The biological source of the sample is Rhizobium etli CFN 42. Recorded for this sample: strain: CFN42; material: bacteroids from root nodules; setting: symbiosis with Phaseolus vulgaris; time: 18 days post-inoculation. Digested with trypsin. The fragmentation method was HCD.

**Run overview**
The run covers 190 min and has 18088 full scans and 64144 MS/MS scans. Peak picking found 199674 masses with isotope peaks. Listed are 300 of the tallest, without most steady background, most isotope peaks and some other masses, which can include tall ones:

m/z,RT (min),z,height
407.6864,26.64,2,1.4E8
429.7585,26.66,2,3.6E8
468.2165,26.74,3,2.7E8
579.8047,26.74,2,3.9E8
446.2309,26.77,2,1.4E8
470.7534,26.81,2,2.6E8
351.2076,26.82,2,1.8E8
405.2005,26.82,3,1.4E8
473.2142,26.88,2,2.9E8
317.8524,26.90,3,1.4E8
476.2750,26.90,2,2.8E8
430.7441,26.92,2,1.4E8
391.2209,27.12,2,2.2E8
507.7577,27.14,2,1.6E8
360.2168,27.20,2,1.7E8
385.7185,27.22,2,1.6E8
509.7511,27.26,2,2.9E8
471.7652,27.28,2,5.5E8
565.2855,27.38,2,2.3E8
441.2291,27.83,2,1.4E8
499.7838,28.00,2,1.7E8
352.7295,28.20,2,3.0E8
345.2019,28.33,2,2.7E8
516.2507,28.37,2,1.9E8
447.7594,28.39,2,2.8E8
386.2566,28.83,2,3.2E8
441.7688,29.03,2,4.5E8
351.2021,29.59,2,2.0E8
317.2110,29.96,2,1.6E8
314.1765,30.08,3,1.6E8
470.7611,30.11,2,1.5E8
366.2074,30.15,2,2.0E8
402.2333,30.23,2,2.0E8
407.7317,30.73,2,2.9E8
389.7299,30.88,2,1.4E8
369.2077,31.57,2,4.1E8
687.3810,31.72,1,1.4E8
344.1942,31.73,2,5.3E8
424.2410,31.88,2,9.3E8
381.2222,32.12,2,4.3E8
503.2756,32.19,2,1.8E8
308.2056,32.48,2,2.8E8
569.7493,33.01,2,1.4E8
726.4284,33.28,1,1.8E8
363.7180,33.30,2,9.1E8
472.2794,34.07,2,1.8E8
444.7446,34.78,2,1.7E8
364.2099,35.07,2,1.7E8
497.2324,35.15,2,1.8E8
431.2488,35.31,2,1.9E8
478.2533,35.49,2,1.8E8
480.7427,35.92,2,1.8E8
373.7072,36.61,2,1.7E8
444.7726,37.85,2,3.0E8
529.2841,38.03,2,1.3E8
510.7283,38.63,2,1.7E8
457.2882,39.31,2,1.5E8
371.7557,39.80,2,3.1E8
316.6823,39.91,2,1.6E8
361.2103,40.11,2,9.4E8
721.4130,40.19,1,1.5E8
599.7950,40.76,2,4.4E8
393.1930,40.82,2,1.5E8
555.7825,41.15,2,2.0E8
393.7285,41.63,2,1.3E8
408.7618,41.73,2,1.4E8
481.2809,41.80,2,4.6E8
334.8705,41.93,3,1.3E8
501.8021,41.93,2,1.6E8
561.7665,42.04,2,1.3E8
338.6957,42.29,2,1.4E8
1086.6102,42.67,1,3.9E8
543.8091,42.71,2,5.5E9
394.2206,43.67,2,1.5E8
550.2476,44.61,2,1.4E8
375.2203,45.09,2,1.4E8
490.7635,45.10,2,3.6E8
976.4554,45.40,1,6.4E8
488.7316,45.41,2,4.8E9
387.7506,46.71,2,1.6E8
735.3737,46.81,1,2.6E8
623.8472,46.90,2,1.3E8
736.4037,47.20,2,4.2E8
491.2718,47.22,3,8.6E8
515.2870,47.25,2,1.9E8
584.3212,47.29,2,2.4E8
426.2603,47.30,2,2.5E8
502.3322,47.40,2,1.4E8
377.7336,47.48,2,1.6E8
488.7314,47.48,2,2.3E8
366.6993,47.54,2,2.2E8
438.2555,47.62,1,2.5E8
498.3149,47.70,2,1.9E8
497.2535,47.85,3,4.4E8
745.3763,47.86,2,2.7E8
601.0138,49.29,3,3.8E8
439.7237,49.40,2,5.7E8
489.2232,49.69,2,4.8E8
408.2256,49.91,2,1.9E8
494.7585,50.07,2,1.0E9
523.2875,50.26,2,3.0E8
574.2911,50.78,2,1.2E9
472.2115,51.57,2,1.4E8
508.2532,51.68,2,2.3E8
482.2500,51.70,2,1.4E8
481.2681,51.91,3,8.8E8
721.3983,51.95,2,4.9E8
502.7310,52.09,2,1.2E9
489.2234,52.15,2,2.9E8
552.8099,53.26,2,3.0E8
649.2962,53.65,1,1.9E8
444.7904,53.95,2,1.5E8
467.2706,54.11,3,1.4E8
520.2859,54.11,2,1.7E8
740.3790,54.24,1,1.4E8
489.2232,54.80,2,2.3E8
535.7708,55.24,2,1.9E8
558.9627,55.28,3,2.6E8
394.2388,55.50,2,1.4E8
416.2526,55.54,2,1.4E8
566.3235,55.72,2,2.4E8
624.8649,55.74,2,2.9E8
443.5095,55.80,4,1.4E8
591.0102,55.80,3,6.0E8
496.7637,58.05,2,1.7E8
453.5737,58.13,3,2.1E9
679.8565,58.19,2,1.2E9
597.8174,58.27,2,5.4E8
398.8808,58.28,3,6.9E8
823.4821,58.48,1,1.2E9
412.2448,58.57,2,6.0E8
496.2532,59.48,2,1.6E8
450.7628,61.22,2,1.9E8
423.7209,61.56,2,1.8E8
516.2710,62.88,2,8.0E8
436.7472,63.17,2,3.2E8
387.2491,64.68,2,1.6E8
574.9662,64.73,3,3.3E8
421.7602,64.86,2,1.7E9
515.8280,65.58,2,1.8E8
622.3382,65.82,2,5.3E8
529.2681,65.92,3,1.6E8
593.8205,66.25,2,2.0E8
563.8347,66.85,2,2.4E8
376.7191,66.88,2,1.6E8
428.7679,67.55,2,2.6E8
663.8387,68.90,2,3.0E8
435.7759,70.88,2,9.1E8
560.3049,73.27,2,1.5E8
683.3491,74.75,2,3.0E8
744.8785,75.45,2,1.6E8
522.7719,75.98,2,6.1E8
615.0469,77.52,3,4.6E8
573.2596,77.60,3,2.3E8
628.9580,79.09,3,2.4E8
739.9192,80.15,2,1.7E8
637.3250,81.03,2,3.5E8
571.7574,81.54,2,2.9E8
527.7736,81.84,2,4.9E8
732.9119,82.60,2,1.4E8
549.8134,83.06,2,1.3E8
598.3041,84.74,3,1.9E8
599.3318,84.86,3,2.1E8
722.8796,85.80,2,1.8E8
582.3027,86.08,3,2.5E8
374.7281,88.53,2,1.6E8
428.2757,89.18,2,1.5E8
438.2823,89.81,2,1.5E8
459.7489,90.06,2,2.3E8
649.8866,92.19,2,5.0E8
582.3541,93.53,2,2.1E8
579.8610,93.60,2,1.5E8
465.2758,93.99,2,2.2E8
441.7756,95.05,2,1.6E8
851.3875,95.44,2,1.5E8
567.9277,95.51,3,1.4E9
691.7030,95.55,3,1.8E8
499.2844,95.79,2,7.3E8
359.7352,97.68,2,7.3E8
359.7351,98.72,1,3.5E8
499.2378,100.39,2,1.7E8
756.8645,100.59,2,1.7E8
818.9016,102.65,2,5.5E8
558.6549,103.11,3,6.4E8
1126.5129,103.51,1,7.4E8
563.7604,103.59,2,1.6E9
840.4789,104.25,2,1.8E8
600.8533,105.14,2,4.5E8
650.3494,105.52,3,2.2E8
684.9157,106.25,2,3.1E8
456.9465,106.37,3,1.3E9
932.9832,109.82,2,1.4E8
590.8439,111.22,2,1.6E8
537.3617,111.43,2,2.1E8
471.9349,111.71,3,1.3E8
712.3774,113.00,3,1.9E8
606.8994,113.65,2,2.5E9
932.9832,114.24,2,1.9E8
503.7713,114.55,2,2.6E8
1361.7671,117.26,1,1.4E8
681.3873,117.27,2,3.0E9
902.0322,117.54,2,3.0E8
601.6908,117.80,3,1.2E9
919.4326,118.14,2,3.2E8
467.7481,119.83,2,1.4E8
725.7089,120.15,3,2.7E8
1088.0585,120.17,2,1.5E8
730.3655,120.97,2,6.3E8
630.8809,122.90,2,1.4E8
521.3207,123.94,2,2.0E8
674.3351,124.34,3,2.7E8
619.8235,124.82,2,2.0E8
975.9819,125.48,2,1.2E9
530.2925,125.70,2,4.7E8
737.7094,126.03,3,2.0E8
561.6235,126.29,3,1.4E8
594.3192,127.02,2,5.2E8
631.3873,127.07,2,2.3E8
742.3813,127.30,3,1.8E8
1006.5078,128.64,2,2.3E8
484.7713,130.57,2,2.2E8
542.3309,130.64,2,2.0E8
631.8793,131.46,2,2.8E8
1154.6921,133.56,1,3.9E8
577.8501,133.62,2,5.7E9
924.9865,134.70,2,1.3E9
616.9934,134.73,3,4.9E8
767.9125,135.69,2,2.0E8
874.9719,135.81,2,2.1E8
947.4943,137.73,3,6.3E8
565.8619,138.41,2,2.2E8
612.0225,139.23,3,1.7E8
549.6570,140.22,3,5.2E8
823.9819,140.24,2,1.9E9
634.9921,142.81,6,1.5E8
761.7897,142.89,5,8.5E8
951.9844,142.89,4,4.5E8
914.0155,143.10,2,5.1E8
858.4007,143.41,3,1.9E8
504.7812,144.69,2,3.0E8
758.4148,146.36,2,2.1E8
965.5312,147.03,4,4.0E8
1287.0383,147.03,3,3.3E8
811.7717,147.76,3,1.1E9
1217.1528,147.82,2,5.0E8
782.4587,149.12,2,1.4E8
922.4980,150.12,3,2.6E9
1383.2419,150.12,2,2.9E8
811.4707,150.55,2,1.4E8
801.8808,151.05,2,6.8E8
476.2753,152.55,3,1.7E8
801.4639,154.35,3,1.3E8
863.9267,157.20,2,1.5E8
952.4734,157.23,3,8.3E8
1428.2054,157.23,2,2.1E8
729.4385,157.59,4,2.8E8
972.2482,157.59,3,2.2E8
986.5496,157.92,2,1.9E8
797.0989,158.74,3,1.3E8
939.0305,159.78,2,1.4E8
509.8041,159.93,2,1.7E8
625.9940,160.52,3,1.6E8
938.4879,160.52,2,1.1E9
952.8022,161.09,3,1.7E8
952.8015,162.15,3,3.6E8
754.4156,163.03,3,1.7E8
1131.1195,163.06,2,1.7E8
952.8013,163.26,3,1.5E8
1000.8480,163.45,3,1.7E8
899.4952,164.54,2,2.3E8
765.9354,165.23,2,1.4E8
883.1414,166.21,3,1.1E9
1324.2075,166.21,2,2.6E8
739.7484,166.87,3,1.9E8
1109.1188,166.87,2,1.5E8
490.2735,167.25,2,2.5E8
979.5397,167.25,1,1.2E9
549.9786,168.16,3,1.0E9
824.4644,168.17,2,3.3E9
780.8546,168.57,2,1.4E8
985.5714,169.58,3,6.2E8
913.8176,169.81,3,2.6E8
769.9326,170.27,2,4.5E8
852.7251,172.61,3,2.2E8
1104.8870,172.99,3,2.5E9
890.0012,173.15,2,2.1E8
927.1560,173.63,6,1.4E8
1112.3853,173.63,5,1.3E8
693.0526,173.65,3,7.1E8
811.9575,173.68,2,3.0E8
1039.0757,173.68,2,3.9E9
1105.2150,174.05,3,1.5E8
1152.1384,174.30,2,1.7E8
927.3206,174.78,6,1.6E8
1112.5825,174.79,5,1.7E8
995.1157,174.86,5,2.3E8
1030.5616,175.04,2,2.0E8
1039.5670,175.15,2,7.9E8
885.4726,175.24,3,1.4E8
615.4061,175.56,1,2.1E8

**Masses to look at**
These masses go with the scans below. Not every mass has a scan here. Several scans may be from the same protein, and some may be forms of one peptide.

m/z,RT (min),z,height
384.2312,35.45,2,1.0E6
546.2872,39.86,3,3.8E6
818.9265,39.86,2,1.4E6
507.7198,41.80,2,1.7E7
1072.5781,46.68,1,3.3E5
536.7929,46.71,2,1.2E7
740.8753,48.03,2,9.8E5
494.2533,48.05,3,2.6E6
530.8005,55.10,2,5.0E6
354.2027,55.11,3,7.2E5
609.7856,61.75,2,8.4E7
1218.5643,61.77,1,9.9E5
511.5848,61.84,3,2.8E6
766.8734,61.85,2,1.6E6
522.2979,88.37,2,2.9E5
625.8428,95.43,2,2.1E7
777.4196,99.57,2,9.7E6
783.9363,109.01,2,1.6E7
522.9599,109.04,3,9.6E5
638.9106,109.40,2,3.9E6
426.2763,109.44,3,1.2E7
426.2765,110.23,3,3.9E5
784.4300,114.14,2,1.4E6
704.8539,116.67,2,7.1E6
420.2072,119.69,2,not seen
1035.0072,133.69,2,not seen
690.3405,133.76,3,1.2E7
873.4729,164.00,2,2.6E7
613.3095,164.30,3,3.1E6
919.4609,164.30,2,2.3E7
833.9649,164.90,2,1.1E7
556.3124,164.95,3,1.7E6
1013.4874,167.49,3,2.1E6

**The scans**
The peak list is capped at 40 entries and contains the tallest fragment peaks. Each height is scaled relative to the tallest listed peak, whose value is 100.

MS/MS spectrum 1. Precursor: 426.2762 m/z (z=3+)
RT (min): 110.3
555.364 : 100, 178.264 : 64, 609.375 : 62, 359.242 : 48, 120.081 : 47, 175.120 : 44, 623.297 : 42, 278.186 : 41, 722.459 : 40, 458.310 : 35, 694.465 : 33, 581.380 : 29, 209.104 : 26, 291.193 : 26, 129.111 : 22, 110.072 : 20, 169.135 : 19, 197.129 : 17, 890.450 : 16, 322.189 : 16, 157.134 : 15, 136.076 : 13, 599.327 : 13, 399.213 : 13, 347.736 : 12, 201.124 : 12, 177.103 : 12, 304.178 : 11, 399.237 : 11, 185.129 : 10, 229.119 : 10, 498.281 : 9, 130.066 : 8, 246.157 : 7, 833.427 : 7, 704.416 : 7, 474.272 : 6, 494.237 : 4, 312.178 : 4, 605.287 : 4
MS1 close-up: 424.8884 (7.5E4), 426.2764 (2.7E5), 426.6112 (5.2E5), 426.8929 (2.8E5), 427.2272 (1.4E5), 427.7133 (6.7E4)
Peaks accounted for:
ion	m/z
y1 +R	175.120
y2 +A	246.157
y3 +L	359.242
y4 +V	458.310
y5 +P	555.364
y5++	278.186
b3 +LER	399.237
b5 +PL	609.375
b6 +L	722.459
a5	581.380
a6	694.465
internal LA-CO	157.134
internal PV-CO	169.135
internal LA	185.129
internal PV	197.129
Suggested sequence: LERPLLPVLAR
Match confidence: confident
Source protein: DNA polymerase I (polA, Q2KDW0)

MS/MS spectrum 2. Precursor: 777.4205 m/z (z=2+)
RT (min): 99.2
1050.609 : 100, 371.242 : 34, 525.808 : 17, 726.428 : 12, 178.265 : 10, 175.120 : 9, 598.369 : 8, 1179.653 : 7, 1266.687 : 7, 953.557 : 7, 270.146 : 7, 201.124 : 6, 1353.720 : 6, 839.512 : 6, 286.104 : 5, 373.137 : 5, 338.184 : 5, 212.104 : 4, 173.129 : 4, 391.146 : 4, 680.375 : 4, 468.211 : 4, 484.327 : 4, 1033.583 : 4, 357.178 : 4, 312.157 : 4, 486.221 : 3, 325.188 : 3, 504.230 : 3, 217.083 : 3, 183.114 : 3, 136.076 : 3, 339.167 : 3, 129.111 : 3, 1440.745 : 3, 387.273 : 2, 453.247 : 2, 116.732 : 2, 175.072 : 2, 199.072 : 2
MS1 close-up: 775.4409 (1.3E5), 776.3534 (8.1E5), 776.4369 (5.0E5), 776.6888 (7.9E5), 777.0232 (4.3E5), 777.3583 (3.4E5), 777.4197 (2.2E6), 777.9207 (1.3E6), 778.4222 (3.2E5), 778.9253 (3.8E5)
Peaks accounted for:
ion	m/z
y1 +R	175.120
y3 +PV	371.242
y4 +I	484.327
y5 +N	598.369
y6 +Q	726.428
y7 +L	839.512
y8 +N	953.557
y9 +P	1050.609
y9++	525.808
y10 +E	1179.653
y11 +S	1266.687
y12 +S	1353.720
y13 +S	1440.745
b2 +LS	201.124
b5 +SSE	504.230
y9-NH3	1033.583
b2-H2O	183.114
b3-H2O	270.146
b4-H2O	357.178
b5-H2O	486.221
a2	173.129
internal SS	175.072
internal SE-H2O	199.072
internal PN	212.104
internal SE	217.083
internal PNL	325.188
internal SSSE	391.146
internal PNLQ	453.247
internal PNLQNI	680.375
Suggested sequence: LSSSEPNLQNIPVR
Match confidence: confident
Source protein: DNA polymerase I (polA, Q2KDW0)

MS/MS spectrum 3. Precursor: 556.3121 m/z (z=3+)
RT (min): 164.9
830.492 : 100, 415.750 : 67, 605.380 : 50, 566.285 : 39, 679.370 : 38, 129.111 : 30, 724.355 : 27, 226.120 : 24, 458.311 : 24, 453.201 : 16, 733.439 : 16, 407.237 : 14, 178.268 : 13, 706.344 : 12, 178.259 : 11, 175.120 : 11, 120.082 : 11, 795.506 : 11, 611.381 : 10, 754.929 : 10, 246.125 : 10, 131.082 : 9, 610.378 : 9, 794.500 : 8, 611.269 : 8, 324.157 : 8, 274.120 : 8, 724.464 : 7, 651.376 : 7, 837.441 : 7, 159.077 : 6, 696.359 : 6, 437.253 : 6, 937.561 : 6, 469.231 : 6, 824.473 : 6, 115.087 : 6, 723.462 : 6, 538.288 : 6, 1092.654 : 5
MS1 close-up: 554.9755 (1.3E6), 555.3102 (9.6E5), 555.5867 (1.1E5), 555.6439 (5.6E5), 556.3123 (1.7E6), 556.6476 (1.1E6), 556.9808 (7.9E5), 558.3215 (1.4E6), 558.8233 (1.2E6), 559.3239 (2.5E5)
Peaks accounted for:
ion	m/z
y1 +R	175.120
y4 +GLI	458.311
y5 +F	605.380
y6 +Q	733.439
y7 +P	830.492
y7++	415.750
y13++	754.929
b2 +SA	159.077
b6	611.269
b7 +L	724.355
b8 +I	837.441
y7-NH3++	407.237
b7-H2O	706.344
a2	131.082
a7	696.359
internal PQ	226.120
internal PPE	324.157
internal PPEE	453.201
internal PEEL	469.231
internal PPEEL	566.285
internal PPEELI	679.370
F immonium	120.082
Suggested sequence: SAPPEELIPQFGLIR
Match confidence: confident
Source protein: DNA polymerase I (polA, Q2KDW0)

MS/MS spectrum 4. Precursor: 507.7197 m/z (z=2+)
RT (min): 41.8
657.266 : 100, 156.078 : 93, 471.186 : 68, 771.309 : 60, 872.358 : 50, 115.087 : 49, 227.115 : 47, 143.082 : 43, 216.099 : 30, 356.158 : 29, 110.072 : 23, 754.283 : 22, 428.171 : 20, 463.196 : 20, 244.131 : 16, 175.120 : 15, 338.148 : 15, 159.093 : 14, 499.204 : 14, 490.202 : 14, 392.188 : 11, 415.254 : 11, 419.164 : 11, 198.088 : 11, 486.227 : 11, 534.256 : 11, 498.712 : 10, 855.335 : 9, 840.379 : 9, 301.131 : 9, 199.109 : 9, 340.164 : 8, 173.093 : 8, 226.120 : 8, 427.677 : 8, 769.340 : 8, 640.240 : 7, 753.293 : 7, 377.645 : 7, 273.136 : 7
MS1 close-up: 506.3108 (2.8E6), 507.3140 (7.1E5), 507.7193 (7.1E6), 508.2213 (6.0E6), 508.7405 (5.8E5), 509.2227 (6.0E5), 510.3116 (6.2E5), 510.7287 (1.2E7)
Peaks accounted for:
ion	m/z
y1 +H	156.078
y2 +A	227.115
y3 +E	356.158
y4 +D	471.186
y5 +W	657.266
y6 +N	771.309
y7 +T	872.358
b2 +AA	143.082
b3 +T	244.131
y3-H2O	338.148
y6-H2O	753.293
y6-NH3	754.283
y6-NH3++	377.645
y7-NH3	855.335
y7-H2O++	427.677
y7-NH3++	428.171
y8-H2O++	463.196
b3-H2O	226.120
b4-H2O	340.164
a2	115.087
p-H2O++	498.712
p-NH3++	499.204
internal AT	173.093
internal TN-H2O	198.088
internal TN	216.099
internal NW-CO	273.136
internal NW	301.131
H immonium	110.072
W immonium	159.093
Suggested sequence: AATNWDEAH
Match confidence: confident
Source protein: DNA polymerase I (polA, Q2KDW0)

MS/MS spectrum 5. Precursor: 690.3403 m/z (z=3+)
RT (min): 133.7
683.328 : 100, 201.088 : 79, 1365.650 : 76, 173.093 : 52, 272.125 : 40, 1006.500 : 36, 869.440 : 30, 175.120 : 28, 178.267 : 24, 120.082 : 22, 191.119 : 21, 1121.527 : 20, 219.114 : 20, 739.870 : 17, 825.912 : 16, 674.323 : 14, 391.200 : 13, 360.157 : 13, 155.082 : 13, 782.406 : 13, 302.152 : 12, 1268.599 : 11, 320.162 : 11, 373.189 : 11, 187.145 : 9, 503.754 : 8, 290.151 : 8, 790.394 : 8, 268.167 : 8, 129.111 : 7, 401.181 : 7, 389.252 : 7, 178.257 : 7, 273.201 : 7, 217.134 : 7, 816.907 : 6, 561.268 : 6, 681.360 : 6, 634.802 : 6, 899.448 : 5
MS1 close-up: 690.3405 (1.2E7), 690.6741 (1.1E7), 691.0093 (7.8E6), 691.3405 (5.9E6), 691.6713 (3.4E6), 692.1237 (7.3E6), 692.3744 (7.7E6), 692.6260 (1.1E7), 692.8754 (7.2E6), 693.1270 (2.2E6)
Peaks accounted for:
ion	m/z
y1 +R	175.120
y3 +TI	389.252
y5 +YE	681.360
y6 +T	782.406
y7 +S	869.440
y8 +H	1006.500
y8++	503.754
y9 +D	1121.527
y9++	561.268
y10 +F	1268.599
y10++	634.802
y11 +P	1365.650
y11++	683.328
y12++ +L	739.870
y13++ +T	790.394
y14++ +A	825.912
y15++ +F	899.448
b2 +AE	201.088
b3 +A	272.125
y11-H2O++	674.323
y14-H2O++	816.907
b4-H2O	401.181
a2	173.093
internal AF-CO	191.119
internal AF	219.114
internal AFA	290.151
internal FAT-H2O	302.152
internal FAT	320.162
internal PFD	360.157
internal AFAT	391.200
F immonium	120.082
Suggested sequence: AEAFATLPFDHSTYETIR
Match confidence: confident
Source protein: DNA polymerase I (polA, Q2KDW0)

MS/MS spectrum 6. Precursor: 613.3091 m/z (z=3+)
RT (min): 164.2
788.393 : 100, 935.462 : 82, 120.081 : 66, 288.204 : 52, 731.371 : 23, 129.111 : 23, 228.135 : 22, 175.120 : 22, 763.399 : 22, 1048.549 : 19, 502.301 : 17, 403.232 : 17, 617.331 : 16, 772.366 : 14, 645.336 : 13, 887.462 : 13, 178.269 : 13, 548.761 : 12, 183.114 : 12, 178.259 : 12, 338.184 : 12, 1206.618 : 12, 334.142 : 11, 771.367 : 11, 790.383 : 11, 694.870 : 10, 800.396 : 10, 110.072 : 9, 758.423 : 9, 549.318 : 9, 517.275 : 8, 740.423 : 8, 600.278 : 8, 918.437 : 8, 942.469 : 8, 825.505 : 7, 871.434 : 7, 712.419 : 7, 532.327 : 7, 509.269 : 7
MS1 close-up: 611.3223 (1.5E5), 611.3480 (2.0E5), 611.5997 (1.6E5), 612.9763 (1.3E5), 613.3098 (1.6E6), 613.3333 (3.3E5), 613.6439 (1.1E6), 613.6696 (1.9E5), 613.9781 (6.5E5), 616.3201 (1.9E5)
Peaks accounted for:
ion	m/z
y1 +R	175.120
y2 +L	288.204
y3 +D	403.232
y4 +V	502.301
y5 +D	617.331
y6 +N	731.371
y7 +G	788.393
y8 +F	935.462
y9 +L	1048.549
y11 +GT	1206.618
b3 +GAV	228.135
b9	790.383
y7-NH3	771.367
y8-NH3	918.437
b9-H2O	772.366
internal FAD	334.142
F immonium	120.081
Suggested sequence: GAVFADAGTLFGNDVDLR
Match confidence: confident
Source protein: Outer membrane protein assembly factor BamA (omp1, Q2K8Y0)
Probably mixed in: LRPMLTLAAASLFDYR, 3+, precursor 613.34. Ions: y2 338.184, y4 600.278, b6 712.419, y6 800.396, b7 825.505, y7 871.434, y8 942.469

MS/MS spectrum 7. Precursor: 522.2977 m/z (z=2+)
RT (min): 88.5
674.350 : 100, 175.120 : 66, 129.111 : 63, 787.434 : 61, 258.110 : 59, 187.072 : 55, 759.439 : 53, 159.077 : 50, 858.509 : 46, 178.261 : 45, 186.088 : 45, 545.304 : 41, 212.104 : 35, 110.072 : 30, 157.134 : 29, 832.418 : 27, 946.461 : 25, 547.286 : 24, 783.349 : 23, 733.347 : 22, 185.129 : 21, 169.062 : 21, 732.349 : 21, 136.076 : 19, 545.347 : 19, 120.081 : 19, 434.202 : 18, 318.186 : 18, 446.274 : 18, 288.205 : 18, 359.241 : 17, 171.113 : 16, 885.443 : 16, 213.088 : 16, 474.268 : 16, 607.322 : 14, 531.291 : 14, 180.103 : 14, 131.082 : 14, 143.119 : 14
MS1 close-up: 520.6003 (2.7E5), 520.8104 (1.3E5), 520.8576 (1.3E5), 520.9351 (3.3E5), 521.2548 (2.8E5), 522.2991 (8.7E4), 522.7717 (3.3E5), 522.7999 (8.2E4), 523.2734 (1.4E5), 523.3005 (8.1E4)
Peaks accounted for:
ion	m/z
y1 +R	175.120
y2 +L	288.205
y3 +A	359.241
y4 +S	446.274
y5 +V	545.347
y7 +DV	759.439
y8 +V	858.509
b2 +GQ	186.088
b2-NH3	169.062
Suggested sequence: GQVDVVSALR
Match confidence: confident
Source protein: Hypothetical conserved protein (RHE_CH04049, Q2K2Z3)

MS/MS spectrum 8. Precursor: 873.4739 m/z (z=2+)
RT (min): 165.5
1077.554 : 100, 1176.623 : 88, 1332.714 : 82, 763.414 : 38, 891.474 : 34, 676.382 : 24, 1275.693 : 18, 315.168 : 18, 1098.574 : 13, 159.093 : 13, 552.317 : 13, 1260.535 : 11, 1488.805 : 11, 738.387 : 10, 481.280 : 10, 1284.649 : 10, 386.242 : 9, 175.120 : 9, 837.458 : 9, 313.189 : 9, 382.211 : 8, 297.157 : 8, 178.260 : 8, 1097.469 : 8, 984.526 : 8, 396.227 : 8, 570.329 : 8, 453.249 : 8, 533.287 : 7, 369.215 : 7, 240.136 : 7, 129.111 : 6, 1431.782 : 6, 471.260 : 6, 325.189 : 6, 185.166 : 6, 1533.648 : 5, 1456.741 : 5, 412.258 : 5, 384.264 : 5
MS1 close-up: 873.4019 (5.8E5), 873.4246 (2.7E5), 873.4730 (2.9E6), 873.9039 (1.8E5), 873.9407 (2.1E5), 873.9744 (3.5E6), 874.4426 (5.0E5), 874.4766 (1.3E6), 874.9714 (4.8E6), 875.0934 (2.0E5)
Peaks accounted for:
ion	m/z
y1 +R	175.120
y6	676.382
y7 +S	763.414
y8 +Q	891.474
y9 +W	1077.554
y10 +V	1176.623
y11 +V	1275.693
y12 +G	1332.714
y13 +V	1431.782
y14 +G	1488.805
b4	315.168
b6 +VG	471.260
b7 +V	570.329
b3-H2O	240.136
b4-H2O	297.157
b5-H2O	396.227
b6-H2O	453.249
b7-H2O	552.317
internal VGVG	313.189
W immonium	159.093
Suggested sequence: ASVGVGVVWQSPFGSLR
Match confidence: confident
Source protein: Outer membrane protein assembly factor BamA (omp1, Q2K8Y0)

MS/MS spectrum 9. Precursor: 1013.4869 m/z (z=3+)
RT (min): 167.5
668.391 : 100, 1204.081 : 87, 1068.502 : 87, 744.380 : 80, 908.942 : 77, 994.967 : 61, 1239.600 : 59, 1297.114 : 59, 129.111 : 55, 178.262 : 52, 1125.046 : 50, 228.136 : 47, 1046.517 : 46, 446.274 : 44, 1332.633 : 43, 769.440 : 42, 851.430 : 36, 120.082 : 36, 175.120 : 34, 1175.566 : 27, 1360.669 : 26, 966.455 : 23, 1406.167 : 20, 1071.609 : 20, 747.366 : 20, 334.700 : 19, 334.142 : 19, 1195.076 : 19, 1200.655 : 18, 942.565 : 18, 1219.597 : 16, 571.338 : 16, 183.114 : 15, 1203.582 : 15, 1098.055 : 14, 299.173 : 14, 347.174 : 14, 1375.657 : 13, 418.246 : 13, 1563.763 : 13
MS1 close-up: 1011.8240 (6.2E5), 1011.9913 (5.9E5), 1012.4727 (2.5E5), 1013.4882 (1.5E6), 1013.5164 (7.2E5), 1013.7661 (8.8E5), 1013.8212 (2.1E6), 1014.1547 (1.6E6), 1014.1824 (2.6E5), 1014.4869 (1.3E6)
Peaks accounted for:
ion	m/z
y1 +R	175.120
y4 +ASL	446.274
y7 +GED	747.366
y10 +GIE	1046.517
y14++	744.380
y16++ +VD	851.430
y17++ +D	908.942
y18++ +N[+0.9840]	966.455
y19++ +G	994.967
y20++ +F	1068.502
y21++ +L	1125.046
y22++ +T	1175.566
y23++ +G	1204.081
y24++ +A	1239.600
y25++ +D	1297.114
y27++ +FA	1406.167
b3 +GAV	228.136
y23-H2O++	1195.076
internal FAD	334.142
F immonium	120.082
Suggested sequence: GAVFADAGTLFGN[+0.9840]DVDLRGDGIEGEDASLR
Match confidence: confident
Source protein: Outer membrane protein assembly factor BamA (omp1, Q2K8Y0)

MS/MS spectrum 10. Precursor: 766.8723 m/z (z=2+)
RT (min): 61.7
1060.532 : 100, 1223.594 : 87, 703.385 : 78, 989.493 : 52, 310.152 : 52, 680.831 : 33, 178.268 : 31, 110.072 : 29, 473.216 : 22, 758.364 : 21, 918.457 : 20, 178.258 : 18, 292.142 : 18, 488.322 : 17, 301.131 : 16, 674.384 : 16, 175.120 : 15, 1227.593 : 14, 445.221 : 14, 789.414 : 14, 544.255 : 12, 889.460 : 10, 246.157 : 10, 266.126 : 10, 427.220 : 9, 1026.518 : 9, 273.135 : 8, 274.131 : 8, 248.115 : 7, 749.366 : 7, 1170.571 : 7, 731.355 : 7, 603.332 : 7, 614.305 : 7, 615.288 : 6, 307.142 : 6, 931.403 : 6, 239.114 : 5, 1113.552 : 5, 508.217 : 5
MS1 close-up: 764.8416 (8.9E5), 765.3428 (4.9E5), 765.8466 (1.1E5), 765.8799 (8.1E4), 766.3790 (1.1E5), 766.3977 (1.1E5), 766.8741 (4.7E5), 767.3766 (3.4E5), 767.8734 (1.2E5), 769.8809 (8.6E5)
Peaks accounted for:
ion	m/z
y1 +R	175.120
y4 +VTL	488.322
y6 +AD	674.384
y7 +D	789.414
y8 +E	918.457
y9 +A	989.493
y10 +A	1060.532
y11 +Y	1223.594
y12++ +H	680.831
y13++ +T	731.355
b3 +ATH	310.152
b4 +Y	473.216
b5 +A	544.255
b6 +A	615.288
b3-H2O	292.142
a4	445.221
p-NH3++	758.364
internal TH	239.114
internal HY-CO	273.135
internal HY	301.131
H immonium	110.072
Suggested sequence: ATHYAAEDADVTLR
Match confidence: confident
Source protein: DNA polymerase I (polA, Q2KDW0)

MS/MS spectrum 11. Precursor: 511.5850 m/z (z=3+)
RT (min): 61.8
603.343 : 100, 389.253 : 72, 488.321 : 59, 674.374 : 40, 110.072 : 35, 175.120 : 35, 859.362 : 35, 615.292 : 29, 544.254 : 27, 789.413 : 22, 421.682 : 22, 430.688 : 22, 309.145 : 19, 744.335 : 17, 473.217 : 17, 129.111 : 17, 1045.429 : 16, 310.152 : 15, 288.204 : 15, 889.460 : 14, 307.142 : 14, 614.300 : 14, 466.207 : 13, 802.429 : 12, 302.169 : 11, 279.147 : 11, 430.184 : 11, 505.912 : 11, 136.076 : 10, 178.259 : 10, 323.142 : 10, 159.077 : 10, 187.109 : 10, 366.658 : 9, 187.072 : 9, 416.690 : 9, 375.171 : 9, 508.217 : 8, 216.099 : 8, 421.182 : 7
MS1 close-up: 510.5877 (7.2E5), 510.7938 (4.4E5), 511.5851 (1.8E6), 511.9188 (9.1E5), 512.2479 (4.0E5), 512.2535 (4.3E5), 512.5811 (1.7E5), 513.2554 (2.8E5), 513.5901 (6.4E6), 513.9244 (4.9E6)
The same neutral mass as scan 10, in a different charge state and at about the same time. The peaks in common include that scan's b3, b4, b5, b6, y1, y4 and y7.
Peaks accounted for:
ion	m/z
y1 +R	175.120
y2 +L	288.204
y3 +T	389.253
y4 +V	488.321
y5 +D	603.343
y7 +DA	789.413
b3 +ATH	310.152
b4 +Y	473.217
b5 +A	544.254
b6 +A	615.292
b7 +E	744.335
b8 +D	859.362
b8++	430.184
b10 +AD	1045.429
b8-H2O++	421.182
p-NH3+++	505.912
internal DA-CO	159.077
internal DA	187.072
H immonium	110.072
Y immonium	136.076
Suggested sequence: ATHYAAEDADVTLR
Match confidence: confident
Source protein: DNA polymerase I (polA, Q2KDW0)

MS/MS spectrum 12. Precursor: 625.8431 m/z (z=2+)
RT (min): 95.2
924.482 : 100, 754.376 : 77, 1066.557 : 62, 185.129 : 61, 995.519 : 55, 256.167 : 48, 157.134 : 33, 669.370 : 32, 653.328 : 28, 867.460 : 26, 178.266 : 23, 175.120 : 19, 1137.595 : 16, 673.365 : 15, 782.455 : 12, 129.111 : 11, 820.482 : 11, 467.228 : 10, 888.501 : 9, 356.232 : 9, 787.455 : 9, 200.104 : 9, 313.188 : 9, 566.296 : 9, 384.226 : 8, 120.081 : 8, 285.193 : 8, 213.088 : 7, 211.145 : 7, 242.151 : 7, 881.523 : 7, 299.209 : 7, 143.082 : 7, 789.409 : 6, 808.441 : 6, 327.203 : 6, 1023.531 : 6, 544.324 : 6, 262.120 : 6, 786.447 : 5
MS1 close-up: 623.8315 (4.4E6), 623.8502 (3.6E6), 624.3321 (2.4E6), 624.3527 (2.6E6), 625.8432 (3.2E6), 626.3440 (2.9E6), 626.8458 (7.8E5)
Peaks accounted for:
ion	m/z
y1 +R	175.120
y3 +YE	467.228
y4 +V	566.296
y5 +S	653.328
y6 +T	754.376
y7 +L	867.460
y8 +G	924.482
y9 +A	995.519
y10 +A	1066.557
y11 +A	1137.595
b2 +LA	185.129
b3 +A	256.167
b4 +A	327.203
b5 +G	384.226
a2	157.134
a4	299.209
a5	356.232
internal AA	143.082
internal AAG	200.104
internal AGL	242.151
internal AAGL	313.188
Suggested sequence: LAAAGLTSVYER
Match confidence: confident
Source protein: DNA polymerase I (polA, Q2KDW0)

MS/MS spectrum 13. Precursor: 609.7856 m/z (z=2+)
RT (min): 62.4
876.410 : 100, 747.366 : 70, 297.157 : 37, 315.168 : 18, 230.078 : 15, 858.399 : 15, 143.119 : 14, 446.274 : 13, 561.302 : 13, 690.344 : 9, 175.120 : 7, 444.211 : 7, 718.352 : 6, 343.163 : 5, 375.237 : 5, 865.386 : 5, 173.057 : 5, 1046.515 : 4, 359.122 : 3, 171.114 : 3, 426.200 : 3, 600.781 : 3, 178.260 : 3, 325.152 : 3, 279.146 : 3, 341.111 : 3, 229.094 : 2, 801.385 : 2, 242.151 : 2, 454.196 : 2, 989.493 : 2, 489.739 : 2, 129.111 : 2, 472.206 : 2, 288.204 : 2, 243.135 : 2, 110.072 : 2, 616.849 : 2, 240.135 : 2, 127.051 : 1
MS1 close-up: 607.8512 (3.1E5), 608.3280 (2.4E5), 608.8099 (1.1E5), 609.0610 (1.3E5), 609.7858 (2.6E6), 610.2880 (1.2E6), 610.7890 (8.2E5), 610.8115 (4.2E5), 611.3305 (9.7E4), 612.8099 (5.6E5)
Relative to scan 9, this peptide measures about 1819.88 Da lighter. Shared peaks include that scan's y1, y4, y7 and y10.
Peaks accounted for:
ion	m/z
y1 +R	175.120
y2 +L	288.204
y3 +S	375.237
y4 +A	446.274
y5 +D	561.302
y6 +E	690.344
y7 +G	747.366
y8 +E	876.410
y9 +I	989.493
y10 +G	1046.515
b2 +GD	173.057
b3 +G	230.078
b4 +I	343.163
b5 +E	472.206
y8-H2O	858.399
b4-H2O	325.152
b5-H2O	454.196
a4	315.168
a5	444.211
p-H2O++	600.781
internal GI-CO	143.119
internal GI	171.114
internal IE	243.135
Suggested sequence: GDGIEGEDASLR
Match confidence: confident
Source protein: Outer membrane protein assembly factor BamA (omp1, Q2K8Y0)

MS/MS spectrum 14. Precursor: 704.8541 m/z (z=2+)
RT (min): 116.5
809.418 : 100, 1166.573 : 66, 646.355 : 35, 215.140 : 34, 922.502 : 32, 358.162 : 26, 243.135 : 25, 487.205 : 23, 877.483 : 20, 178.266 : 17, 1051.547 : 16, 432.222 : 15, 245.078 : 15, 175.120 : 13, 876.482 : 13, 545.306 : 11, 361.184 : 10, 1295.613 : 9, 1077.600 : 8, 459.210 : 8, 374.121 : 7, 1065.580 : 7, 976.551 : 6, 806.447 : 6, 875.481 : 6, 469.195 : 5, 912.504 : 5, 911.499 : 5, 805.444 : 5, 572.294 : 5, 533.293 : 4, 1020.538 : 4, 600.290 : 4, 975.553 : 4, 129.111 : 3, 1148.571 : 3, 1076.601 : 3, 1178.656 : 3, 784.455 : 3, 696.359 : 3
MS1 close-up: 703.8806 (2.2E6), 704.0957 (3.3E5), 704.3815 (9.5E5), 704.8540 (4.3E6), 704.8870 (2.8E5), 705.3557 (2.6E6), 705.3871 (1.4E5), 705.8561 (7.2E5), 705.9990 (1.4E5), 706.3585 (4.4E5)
Peaks accounted for:
ion	m/z
y1 +R	175.120
y3 +GE	361.184
y4 +A	432.222
y5 +L	545.306
y6 +T	646.355
y7 +Y	809.418
y8 +I	922.502
y9 +E	1051.547
y10 +D	1166.573
y11 +E	1295.613
b2 +LE	243.135
b3 +D	358.162
b4 +E	487.205
b5 +I	600.290
y10-H2O	1148.571
b4-H2O	469.195
a2	215.140
a4	459.210
a5	572.294
internal ED	245.078
internal EDE	374.121
Suggested sequence: LEDEIYTLAGER
Match confidence: confident
Source protein: DNA polymerase I (polA, Q2KDW0)

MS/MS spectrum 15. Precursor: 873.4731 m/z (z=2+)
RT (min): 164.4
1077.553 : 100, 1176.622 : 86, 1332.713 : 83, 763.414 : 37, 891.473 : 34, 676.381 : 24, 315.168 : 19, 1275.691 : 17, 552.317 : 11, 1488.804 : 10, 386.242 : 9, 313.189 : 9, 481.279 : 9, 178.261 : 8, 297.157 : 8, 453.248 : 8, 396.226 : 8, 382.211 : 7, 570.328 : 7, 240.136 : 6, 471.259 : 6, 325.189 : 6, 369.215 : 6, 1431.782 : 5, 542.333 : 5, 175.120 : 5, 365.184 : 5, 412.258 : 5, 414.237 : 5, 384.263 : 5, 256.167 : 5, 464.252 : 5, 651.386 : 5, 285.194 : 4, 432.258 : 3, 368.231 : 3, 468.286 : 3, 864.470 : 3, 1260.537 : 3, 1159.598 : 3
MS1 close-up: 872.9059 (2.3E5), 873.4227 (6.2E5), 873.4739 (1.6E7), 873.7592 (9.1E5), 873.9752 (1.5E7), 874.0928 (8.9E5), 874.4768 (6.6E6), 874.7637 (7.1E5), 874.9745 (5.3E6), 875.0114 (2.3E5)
Same precursor as scan 8. Shared peaks include scan 8's y7, y8, y9, y10, y11, y12, y13 and y14.
Peaks accounted for:
ion	m/z
y1 +R	175.120
y4 +GSL	432.258
y6 +PF	676.381
y7 +S	763.414
y8 +Q	891.473
y9 +W	1077.553
y10 +V	1176.622
y11 +V	1275.691
y12 +G	1332.713
y13 +V	1431.782
y14 +G	1488.804
b4	315.168
b5 +V	414.237
b6 +G	471.259
b7 +V	570.328
y10-NH3	1159.598
b3-H2O	240.136
b4-H2O	297.157
b5-H2O	396.226
b6-H2O	453.248
b7-H2O	552.317
b8-H2O	651.386
a5	386.242
a7	542.333
p-H2O++	864.470
internal VGV	256.167
internal VGVG	313.189
Suggested sequence: ASVGVGVVWQSPFGSLR
Match confidence: confident
Source protein: Outer membrane protein assembly factor BamA (omp1, Q2K8Y0)

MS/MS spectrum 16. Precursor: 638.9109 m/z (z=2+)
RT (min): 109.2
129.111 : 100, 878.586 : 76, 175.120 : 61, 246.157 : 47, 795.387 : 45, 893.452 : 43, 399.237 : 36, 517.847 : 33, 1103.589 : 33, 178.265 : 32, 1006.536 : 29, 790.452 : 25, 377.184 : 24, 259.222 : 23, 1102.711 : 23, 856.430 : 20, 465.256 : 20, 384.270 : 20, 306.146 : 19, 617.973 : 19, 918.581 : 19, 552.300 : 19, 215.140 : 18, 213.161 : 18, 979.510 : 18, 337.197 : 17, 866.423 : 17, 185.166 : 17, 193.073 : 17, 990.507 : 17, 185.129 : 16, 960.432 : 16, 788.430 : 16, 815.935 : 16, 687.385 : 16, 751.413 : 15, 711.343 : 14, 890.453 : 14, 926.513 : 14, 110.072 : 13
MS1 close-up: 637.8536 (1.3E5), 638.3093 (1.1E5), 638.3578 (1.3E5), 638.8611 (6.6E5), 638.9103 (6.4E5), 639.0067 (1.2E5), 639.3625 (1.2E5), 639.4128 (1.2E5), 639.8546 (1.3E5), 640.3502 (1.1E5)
Same neutral mass as scan 1, at another charge. The peaks in common include that scan's b3, y1 and y2.
Peaks accounted for:
ion	m/z
y1 +R	175.120
y2 +A	246.157
y8	878.586
y9++ +R	517.847
b3 +LER	399.237
b8	918.581
b10 +LA	1102.711
a2	215.140
Suggested sequence: LERPLLPVLAR
Match confidence: confident
Source protein: DNA polymerase I (polA, Q2KDW0)

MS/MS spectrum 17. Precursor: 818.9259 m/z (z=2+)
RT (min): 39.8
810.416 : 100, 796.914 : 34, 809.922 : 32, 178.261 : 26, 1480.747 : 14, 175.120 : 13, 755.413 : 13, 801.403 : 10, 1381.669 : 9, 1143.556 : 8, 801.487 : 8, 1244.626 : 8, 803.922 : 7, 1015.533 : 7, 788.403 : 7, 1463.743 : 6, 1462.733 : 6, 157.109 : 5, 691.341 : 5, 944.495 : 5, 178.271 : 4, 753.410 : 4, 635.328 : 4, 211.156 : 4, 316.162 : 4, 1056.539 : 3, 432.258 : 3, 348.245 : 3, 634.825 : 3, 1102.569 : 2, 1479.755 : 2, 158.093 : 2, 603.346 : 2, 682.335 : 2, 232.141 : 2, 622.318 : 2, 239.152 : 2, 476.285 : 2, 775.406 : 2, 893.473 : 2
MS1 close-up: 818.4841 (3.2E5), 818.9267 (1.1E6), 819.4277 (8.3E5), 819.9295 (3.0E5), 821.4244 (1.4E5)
Peaks accounted for:
ion	m/z
y1 +R	175.120
y2 +G	232.141
y6	622.318
y9 +SLA	893.473
y10 +Y	1056.539
y11 +S	1143.556
y12 +T	1244.626
y13 +H	1381.669
y13++	691.341
y14 +V	1480.747
b8	944.495
b9 +A	1015.533
b10 +S	1102.569
b14	1462.733
y1-H2O	157.109
y1-NH3	158.093
y3-NH3	316.162
y13-H2O++	682.335
b2-NH3	239.152
p-H2O++	809.922
p-NH3++	810.416
b14 M+1	1463.743
Suggested sequence: RVHTSYSLASTTTGR
Match confidence: confident
Source protein: DNA polymerase I (polA, Q2KDW0)

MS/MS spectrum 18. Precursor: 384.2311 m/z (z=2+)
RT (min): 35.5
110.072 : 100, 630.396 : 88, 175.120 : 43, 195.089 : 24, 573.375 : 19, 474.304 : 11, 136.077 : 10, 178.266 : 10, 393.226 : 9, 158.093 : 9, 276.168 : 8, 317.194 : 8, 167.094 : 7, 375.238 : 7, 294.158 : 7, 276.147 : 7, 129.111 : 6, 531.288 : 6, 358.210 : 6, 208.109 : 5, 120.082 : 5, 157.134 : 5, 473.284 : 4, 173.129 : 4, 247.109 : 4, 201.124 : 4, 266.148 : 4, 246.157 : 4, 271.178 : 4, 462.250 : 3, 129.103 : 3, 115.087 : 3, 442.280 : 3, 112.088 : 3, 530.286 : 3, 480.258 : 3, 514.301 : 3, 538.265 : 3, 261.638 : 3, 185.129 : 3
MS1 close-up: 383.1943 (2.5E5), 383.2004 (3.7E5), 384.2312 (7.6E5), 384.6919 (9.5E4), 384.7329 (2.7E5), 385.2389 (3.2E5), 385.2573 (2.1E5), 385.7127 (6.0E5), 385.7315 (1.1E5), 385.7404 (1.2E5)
Peaks accounted for:
ion	m/z
y1 +R	175.120
y3 +SL	375.238
y4 +V	474.304
y5 +V	573.375
y6 +G	630.396
b2 +HG	195.089
b3 +V	294.158
b4 +V	393.226
b5 +S	480.258
y1-NH3	158.093
y2-NH3	271.178
y3-NH3	358.210
b3-H2O	276.147
b5-H2O	462.250
a2	167.094
internal SL-CO	173.129
internal SL	201.124
H immonium	110.072
R-NH3 immonium	112.088
Suggested sequence: HGVVSLR
Match confidence: confident
Source protein: Hypothetical conserved protein (RHE_CH04049, Q2K2Z3)

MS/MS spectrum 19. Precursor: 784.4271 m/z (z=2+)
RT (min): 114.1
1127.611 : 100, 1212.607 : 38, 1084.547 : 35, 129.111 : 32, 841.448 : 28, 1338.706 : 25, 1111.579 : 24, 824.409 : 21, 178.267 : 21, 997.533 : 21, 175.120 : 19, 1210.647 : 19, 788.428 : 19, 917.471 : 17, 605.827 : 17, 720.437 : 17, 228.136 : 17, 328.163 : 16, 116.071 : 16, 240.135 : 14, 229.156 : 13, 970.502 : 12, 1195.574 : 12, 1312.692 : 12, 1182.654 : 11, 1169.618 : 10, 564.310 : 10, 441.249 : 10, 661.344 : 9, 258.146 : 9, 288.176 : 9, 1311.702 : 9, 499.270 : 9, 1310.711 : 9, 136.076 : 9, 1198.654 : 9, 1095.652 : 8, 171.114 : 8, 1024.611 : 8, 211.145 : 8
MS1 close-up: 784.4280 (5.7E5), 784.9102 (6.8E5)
Peaks accounted for:
ion	m/z
y1 +R	175.120
y8	788.428
y9 +Q[+0.9840]	917.471
y11 +PI	1127.611
y11++	564.310
y12 +A	1198.654
y13 +N	1312.692
b5	441.249
Suggested sequence: AAINAPIQ[+0.9840]GSAADVIR
Match confidence: probable
Source protein: DNA polymerase I (polA, Q2KDW0)

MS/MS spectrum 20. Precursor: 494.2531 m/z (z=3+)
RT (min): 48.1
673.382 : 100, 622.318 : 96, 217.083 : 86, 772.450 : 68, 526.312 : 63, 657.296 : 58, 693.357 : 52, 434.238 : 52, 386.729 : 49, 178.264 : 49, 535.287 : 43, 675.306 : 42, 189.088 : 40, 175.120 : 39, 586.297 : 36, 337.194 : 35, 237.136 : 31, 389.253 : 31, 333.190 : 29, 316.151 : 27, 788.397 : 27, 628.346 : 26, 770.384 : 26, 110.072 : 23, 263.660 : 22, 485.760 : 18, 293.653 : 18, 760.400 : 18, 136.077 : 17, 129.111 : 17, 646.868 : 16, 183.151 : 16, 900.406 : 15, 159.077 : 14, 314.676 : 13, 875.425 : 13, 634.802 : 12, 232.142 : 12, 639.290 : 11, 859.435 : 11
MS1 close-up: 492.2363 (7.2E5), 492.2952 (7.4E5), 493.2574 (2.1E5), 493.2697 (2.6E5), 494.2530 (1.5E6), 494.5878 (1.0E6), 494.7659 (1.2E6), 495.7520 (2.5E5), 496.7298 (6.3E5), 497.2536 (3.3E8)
Relative to scan 17, this peptide measures about 156.10 Da lighter. Shared peaks include that scan's y1, y2 and y6. Moved by the same mass: that scan's b8 to 788.397 (b7 here), b9 to 859.435 (b8 here).
Peaks accounted for:
ion	m/z
y1 +R	175.120
y2 +G	232.142
y3 +T	333.190
y4 +T	434.238
y5 +T	535.287
y6 +S	622.318
y7 +A	693.357
b2 +VH	237.136
b7	788.397
b8 +A	859.435
b6-H2O	657.296
b7-H2O	770.384
a7	760.400
internal AS	159.077
internal TS	189.088
H immonium	110.072
Y immonium	136.077
Suggested sequence: VHTSYSLASTTTGR
Match confidence: confident
Source protein: DNA polymerase I (polA, Q2KDW0)

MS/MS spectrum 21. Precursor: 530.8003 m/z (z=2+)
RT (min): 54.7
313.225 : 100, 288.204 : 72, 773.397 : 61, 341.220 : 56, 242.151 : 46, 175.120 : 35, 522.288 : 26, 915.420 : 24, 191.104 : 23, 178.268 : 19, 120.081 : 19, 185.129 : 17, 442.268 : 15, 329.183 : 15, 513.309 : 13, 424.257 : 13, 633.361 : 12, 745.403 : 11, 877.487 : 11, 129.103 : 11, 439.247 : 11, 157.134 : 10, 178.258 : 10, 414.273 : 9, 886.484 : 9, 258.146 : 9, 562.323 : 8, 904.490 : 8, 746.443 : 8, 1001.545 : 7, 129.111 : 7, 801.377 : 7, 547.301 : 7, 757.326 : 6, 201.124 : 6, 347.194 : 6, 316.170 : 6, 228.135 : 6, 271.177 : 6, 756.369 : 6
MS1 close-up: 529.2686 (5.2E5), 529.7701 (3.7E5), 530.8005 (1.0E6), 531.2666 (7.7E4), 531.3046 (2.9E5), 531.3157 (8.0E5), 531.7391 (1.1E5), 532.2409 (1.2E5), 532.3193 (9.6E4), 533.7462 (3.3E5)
Peaks accounted for:
ion	m/z
y1 +R	175.120
y2 +I	288.204
y7	904.490
b4	547.301
b6 +PE	773.397
b7 +I	886.484
y2-NH3	271.177
b6-NH3	756.369
a6	745.403
p-NH3++	522.288
Suggested sequence: RINYPEIR
Match confidence: confident
Source protein: DNA polymerase I (polA, Q2KDW0)

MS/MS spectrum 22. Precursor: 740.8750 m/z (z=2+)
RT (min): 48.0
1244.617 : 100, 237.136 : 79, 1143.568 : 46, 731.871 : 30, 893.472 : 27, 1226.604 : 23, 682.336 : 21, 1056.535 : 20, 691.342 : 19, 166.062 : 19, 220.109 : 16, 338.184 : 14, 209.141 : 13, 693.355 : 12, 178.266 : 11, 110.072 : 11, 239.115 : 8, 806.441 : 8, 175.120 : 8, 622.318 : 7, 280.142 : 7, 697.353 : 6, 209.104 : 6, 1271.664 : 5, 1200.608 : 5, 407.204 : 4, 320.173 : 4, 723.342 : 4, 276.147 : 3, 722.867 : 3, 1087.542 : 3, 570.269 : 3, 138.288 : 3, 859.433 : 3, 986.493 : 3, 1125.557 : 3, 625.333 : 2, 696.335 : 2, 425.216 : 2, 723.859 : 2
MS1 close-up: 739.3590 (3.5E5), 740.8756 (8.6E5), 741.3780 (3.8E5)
Same neutral mass as scan 20, at another charge and at about the same time. Shared peaks include scan 20's b2, b8, y1, y6 and y7.
Peaks accounted for:
ion	m/z
y1 +R	175.120
y6	622.318
y7 +A	693.355
y8 +L	806.441
y9 +S	893.472
y10 +Y	1056.535
y11 +S	1143.568
y12 +T	1244.617
y13++ +H	691.342
b2 +VH	237.136
b3 +T	338.184
b4 +S	425.216
b8	859.433
y11-H2O	1125.557
y12-H2O	1226.604
y13-H2O++	682.336
b3-H2O	320.173
b4-H2O	407.204
b5-H2O	570.269
a2	209.141
p-H2O++	731.871
internal HT	239.115
H immonium	110.072
Suggested sequence: VHTSYSLASTTTGR
Match confidence: confident
Source protein: DNA polymerase I (polA, Q2KDW0)

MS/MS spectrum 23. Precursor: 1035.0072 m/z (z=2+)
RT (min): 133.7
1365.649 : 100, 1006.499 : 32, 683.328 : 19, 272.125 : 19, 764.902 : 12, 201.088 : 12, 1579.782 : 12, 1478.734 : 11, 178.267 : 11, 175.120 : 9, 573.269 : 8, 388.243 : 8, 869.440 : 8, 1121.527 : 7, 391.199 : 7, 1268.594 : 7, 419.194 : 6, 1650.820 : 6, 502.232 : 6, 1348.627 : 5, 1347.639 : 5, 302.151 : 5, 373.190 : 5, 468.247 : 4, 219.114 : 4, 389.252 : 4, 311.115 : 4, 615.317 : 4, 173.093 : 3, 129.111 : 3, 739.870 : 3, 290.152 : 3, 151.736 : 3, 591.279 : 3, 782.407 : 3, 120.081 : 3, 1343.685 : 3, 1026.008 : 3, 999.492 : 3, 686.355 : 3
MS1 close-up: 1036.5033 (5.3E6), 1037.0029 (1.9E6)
The same neutral mass as scan 5, at another charge and at about the same time. The peaks in common include that scan's y6, y7, y8, y9, y10, y11, y11++ and y12++.
Peaks accounted for:
ion	m/z
y1 +R	175.120
y3 +TI	389.252
y6 +TYE	782.407
y7 +S	869.440
y8 +H	1006.499
y9 +D	1121.527
y10 +F	1268.594
y11 +P	1365.649
y11++	683.328
y12 +L	1478.734
y12++	739.870
y13 +T	1579.782
y14 +A	1650.820
y17++ +EAF	999.492
b2 +AE	201.088
b3 +A	272.125
b4 +F	419.194
b6 +AT	591.279
y11-H2O	1347.639
y11-NH3	1348.627
b6-H2O	573.269
b7-H2O	686.355
a2	173.093
a4	391.199
p-H2O++	1026.008
internal AF	219.114
internal AFA	290.152
F immonium	120.081
Suggested sequence: AEAFATLPFDHSTYETIR
Match confidence: confident
Source protein: DNA polymerase I (polA, Q2KDW0)

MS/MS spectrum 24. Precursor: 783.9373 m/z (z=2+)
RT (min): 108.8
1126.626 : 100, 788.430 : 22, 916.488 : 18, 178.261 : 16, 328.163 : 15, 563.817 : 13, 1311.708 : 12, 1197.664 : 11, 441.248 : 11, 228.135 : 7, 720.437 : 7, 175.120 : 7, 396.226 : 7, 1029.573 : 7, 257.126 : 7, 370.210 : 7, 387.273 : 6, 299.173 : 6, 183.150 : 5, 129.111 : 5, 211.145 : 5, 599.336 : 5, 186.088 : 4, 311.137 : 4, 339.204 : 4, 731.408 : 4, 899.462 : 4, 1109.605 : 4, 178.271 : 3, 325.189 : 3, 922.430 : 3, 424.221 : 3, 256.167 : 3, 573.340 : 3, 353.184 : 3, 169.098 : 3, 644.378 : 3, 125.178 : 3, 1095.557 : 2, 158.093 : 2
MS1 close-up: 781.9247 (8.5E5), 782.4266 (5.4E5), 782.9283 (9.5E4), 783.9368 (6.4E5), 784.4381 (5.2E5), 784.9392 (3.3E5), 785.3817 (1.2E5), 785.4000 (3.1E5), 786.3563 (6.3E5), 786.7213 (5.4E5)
Against scan 19, the neutral mass is about 0.98 Da lighter. The peaks in common include scan 19's b5, y1 and y8. Shifted by that mass, divided by the ion's charge: scan 19's y9 to 916.488, y11 to 1126.626, y11++ to 563.817, y12 to 1197.664, y13 to 1311.708.
Peaks accounted for:
ion	m/z
y1 +R	175.120
y3 +VI	387.273
y5 +AD	573.340
y6 +A	644.378
y7 +S	731.408
y8 +G	788.430
y9 +Q	916.488
y10 +I	1029.573
y11 +P	1126.626
y11++	563.817
y12 +A	1197.664
y12++	599.336
y13 +N	1311.708
b3 +AAI	256.167
b4 +N	370.210
b5 +A	441.248
y1-NH3	158.093
y9-NH3	899.462
y11-NH3	1109.605
b4-NH3	353.184
b5-NH3	424.221
internal AP	169.098
internal PI-CO	183.150
internal NA	186.088
internal PI	211.145
internal IN	228.135
internal AIN	299.173
internal PIQ	339.204
internal INAP	396.226
Suggested sequence: AAINAPIQGSAADVIR
Match confidence: confident
Source protein: DNA polymerase I (polA, Q2KDW0)

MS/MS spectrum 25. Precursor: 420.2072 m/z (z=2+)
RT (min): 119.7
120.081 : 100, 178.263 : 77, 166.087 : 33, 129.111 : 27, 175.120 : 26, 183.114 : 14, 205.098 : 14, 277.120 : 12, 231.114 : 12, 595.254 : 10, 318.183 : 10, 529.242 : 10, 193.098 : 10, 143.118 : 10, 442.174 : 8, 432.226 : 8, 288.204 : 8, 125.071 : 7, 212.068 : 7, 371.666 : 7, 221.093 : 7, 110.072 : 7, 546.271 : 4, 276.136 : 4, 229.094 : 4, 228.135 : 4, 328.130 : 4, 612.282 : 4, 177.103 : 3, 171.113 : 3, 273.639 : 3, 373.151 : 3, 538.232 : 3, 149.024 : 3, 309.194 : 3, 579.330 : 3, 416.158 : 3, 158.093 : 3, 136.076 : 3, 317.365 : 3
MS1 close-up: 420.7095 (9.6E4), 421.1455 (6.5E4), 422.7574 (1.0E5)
Peaks accounted for:
ion	m/z
y1 +F	166.087
b2 +FG	205.098
b3 +I	318.183
b4 +N	432.226
b5 +N	546.271
y2-H2O	276.136
y2-NH3	277.120
b5-NH3	529.242
a2	177.103
internal GI-CO	143.118
internal GI	171.113
internal IN	228.135
internal NN	229.094
F immonium	120.081
Suggested sequence: FGINNQF
Match confidence: probable
Source protein: Outer membrane protein assembly factor BamA (omp1, Q2K8Y0)

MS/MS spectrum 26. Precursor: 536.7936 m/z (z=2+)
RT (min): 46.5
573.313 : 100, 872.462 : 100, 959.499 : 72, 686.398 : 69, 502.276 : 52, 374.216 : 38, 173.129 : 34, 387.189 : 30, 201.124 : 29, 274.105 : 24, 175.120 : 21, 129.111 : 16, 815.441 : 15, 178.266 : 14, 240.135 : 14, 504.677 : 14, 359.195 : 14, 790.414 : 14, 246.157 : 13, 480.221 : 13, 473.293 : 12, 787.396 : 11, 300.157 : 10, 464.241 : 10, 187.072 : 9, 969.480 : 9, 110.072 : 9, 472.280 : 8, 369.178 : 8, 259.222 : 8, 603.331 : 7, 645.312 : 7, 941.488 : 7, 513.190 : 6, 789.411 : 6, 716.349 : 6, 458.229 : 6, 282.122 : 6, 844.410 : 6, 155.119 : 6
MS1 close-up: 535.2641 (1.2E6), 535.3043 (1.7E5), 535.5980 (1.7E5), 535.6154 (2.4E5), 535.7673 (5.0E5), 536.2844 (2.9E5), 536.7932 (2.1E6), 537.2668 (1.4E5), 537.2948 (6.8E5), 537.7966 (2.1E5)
Peaks accounted for:
ion	m/z
y1 +R	175.120
y2 +A	246.157
y4 +GA	374.216
y5 +Q	502.276
y6 +A	573.313
y7 +L	686.398
y8 +E	815.441
y9 +G	872.462
y10 +S	959.499
b2 +LS	201.124
b4 +GE	387.189
y10-H2O	941.488
b3-H2O	240.135
b4-H2O	369.178
a2	173.129
a4	359.195
internal GE	187.072
internal SGE	274.105
internal GEL	300.157
Suggested sequence: LSGELAQGAAR
Match confidence: confident
Source protein: DNA polymerase I (polA, Q2KDW0)

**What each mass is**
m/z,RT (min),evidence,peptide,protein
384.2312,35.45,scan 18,HGVVSLR,Hypothetical conserved protein (Q2K2Z3)
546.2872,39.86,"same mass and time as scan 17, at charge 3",RVHTSYSLASTTTGR,polA
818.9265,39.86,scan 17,RVHTSYSLASTTTGR,polA
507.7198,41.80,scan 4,AATNWDEAH,polA
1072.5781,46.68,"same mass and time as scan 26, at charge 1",LSGELAQGAAR,polA
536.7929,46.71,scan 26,LSGELAQGAAR,polA
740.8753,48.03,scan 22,VHTSYSLASTTTGR,polA
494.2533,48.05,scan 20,VHTSYSLASTTTGR,polA
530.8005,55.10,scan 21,RINYPEIR,polA
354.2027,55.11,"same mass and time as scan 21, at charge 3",RINYPEIR,polA
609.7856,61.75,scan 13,GDGIEGEDASLR,omp1
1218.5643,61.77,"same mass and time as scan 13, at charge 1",GDGIEGEDASLR,omp1
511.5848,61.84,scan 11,ATHYAAEDADVTLR,polA
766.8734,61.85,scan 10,ATHYAAEDADVTLR,polA
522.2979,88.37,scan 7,GQVDVVSALR,Hypothetical conserved protein (Q2K2Z3)
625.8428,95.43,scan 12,LAAAGLTSVYER,polA
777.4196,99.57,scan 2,LSSSEPNLQNIPVR,polA
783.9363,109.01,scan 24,AAINAPIQGSAADVIR,polA
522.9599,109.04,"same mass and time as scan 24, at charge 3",AAINAPIQGSAADVIR,polA
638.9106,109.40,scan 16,LERPLLPVLAR,polA
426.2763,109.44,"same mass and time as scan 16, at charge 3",LERPLLPVLAR,polA
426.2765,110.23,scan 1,LERPLLPVLAR,polA
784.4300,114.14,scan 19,AAINAPIQ[+0.9840]GSAADVIR,polA
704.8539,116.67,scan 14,LEDEIYTLAGER,polA
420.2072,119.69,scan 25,FGINNQF,omp1
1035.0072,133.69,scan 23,AEAFATLPFDHSTYETIR,polA
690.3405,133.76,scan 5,AEAFATLPFDHSTYETIR,polA
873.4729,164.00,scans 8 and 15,ASVGVGVVWQSPFGSLR,omp1
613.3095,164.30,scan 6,GAVFADAGTLFGNDVDLR,omp1
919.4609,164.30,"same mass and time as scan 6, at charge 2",GAVFADAGTLFGNDVDLR,omp1
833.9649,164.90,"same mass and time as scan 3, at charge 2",SAPPEELIPQFGLIR,polA
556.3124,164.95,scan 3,SAPPEELIPQFGLIR,polA
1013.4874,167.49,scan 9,GAVFADAGTLFGN[+0.9840]DVDLRGDGIEGEDASLR,omp1

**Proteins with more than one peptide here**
- Scans 1, 2, 3, 4, 5, 10, 11, 12, 14, 16, 17, 19, 20, 21, 22, 23, 24 and 26: 13 peptides of DNA polymerase I (polA, Q2KDW0). These scans cover residues 88-102, 366-383, 559-572, 581-603, 619-641, 719-747, 887-894, 907-922 and 991-999 of its 999 residues.
- Scans 6, 8, 9, 13, 15 and 25: 5 peptides of Outer membrane protein assembly factor BamA (omp1, Q2K8Y0). These scans cover residues 707-753 and 773-779 of its 779 residues.
- Scans 7 and 18: 2 peptides of Hypothetical conserved protein (RHE_CH04049, Q2K2Z3). These scans cover residues 849-855 and 971-980 of its 1087 residues.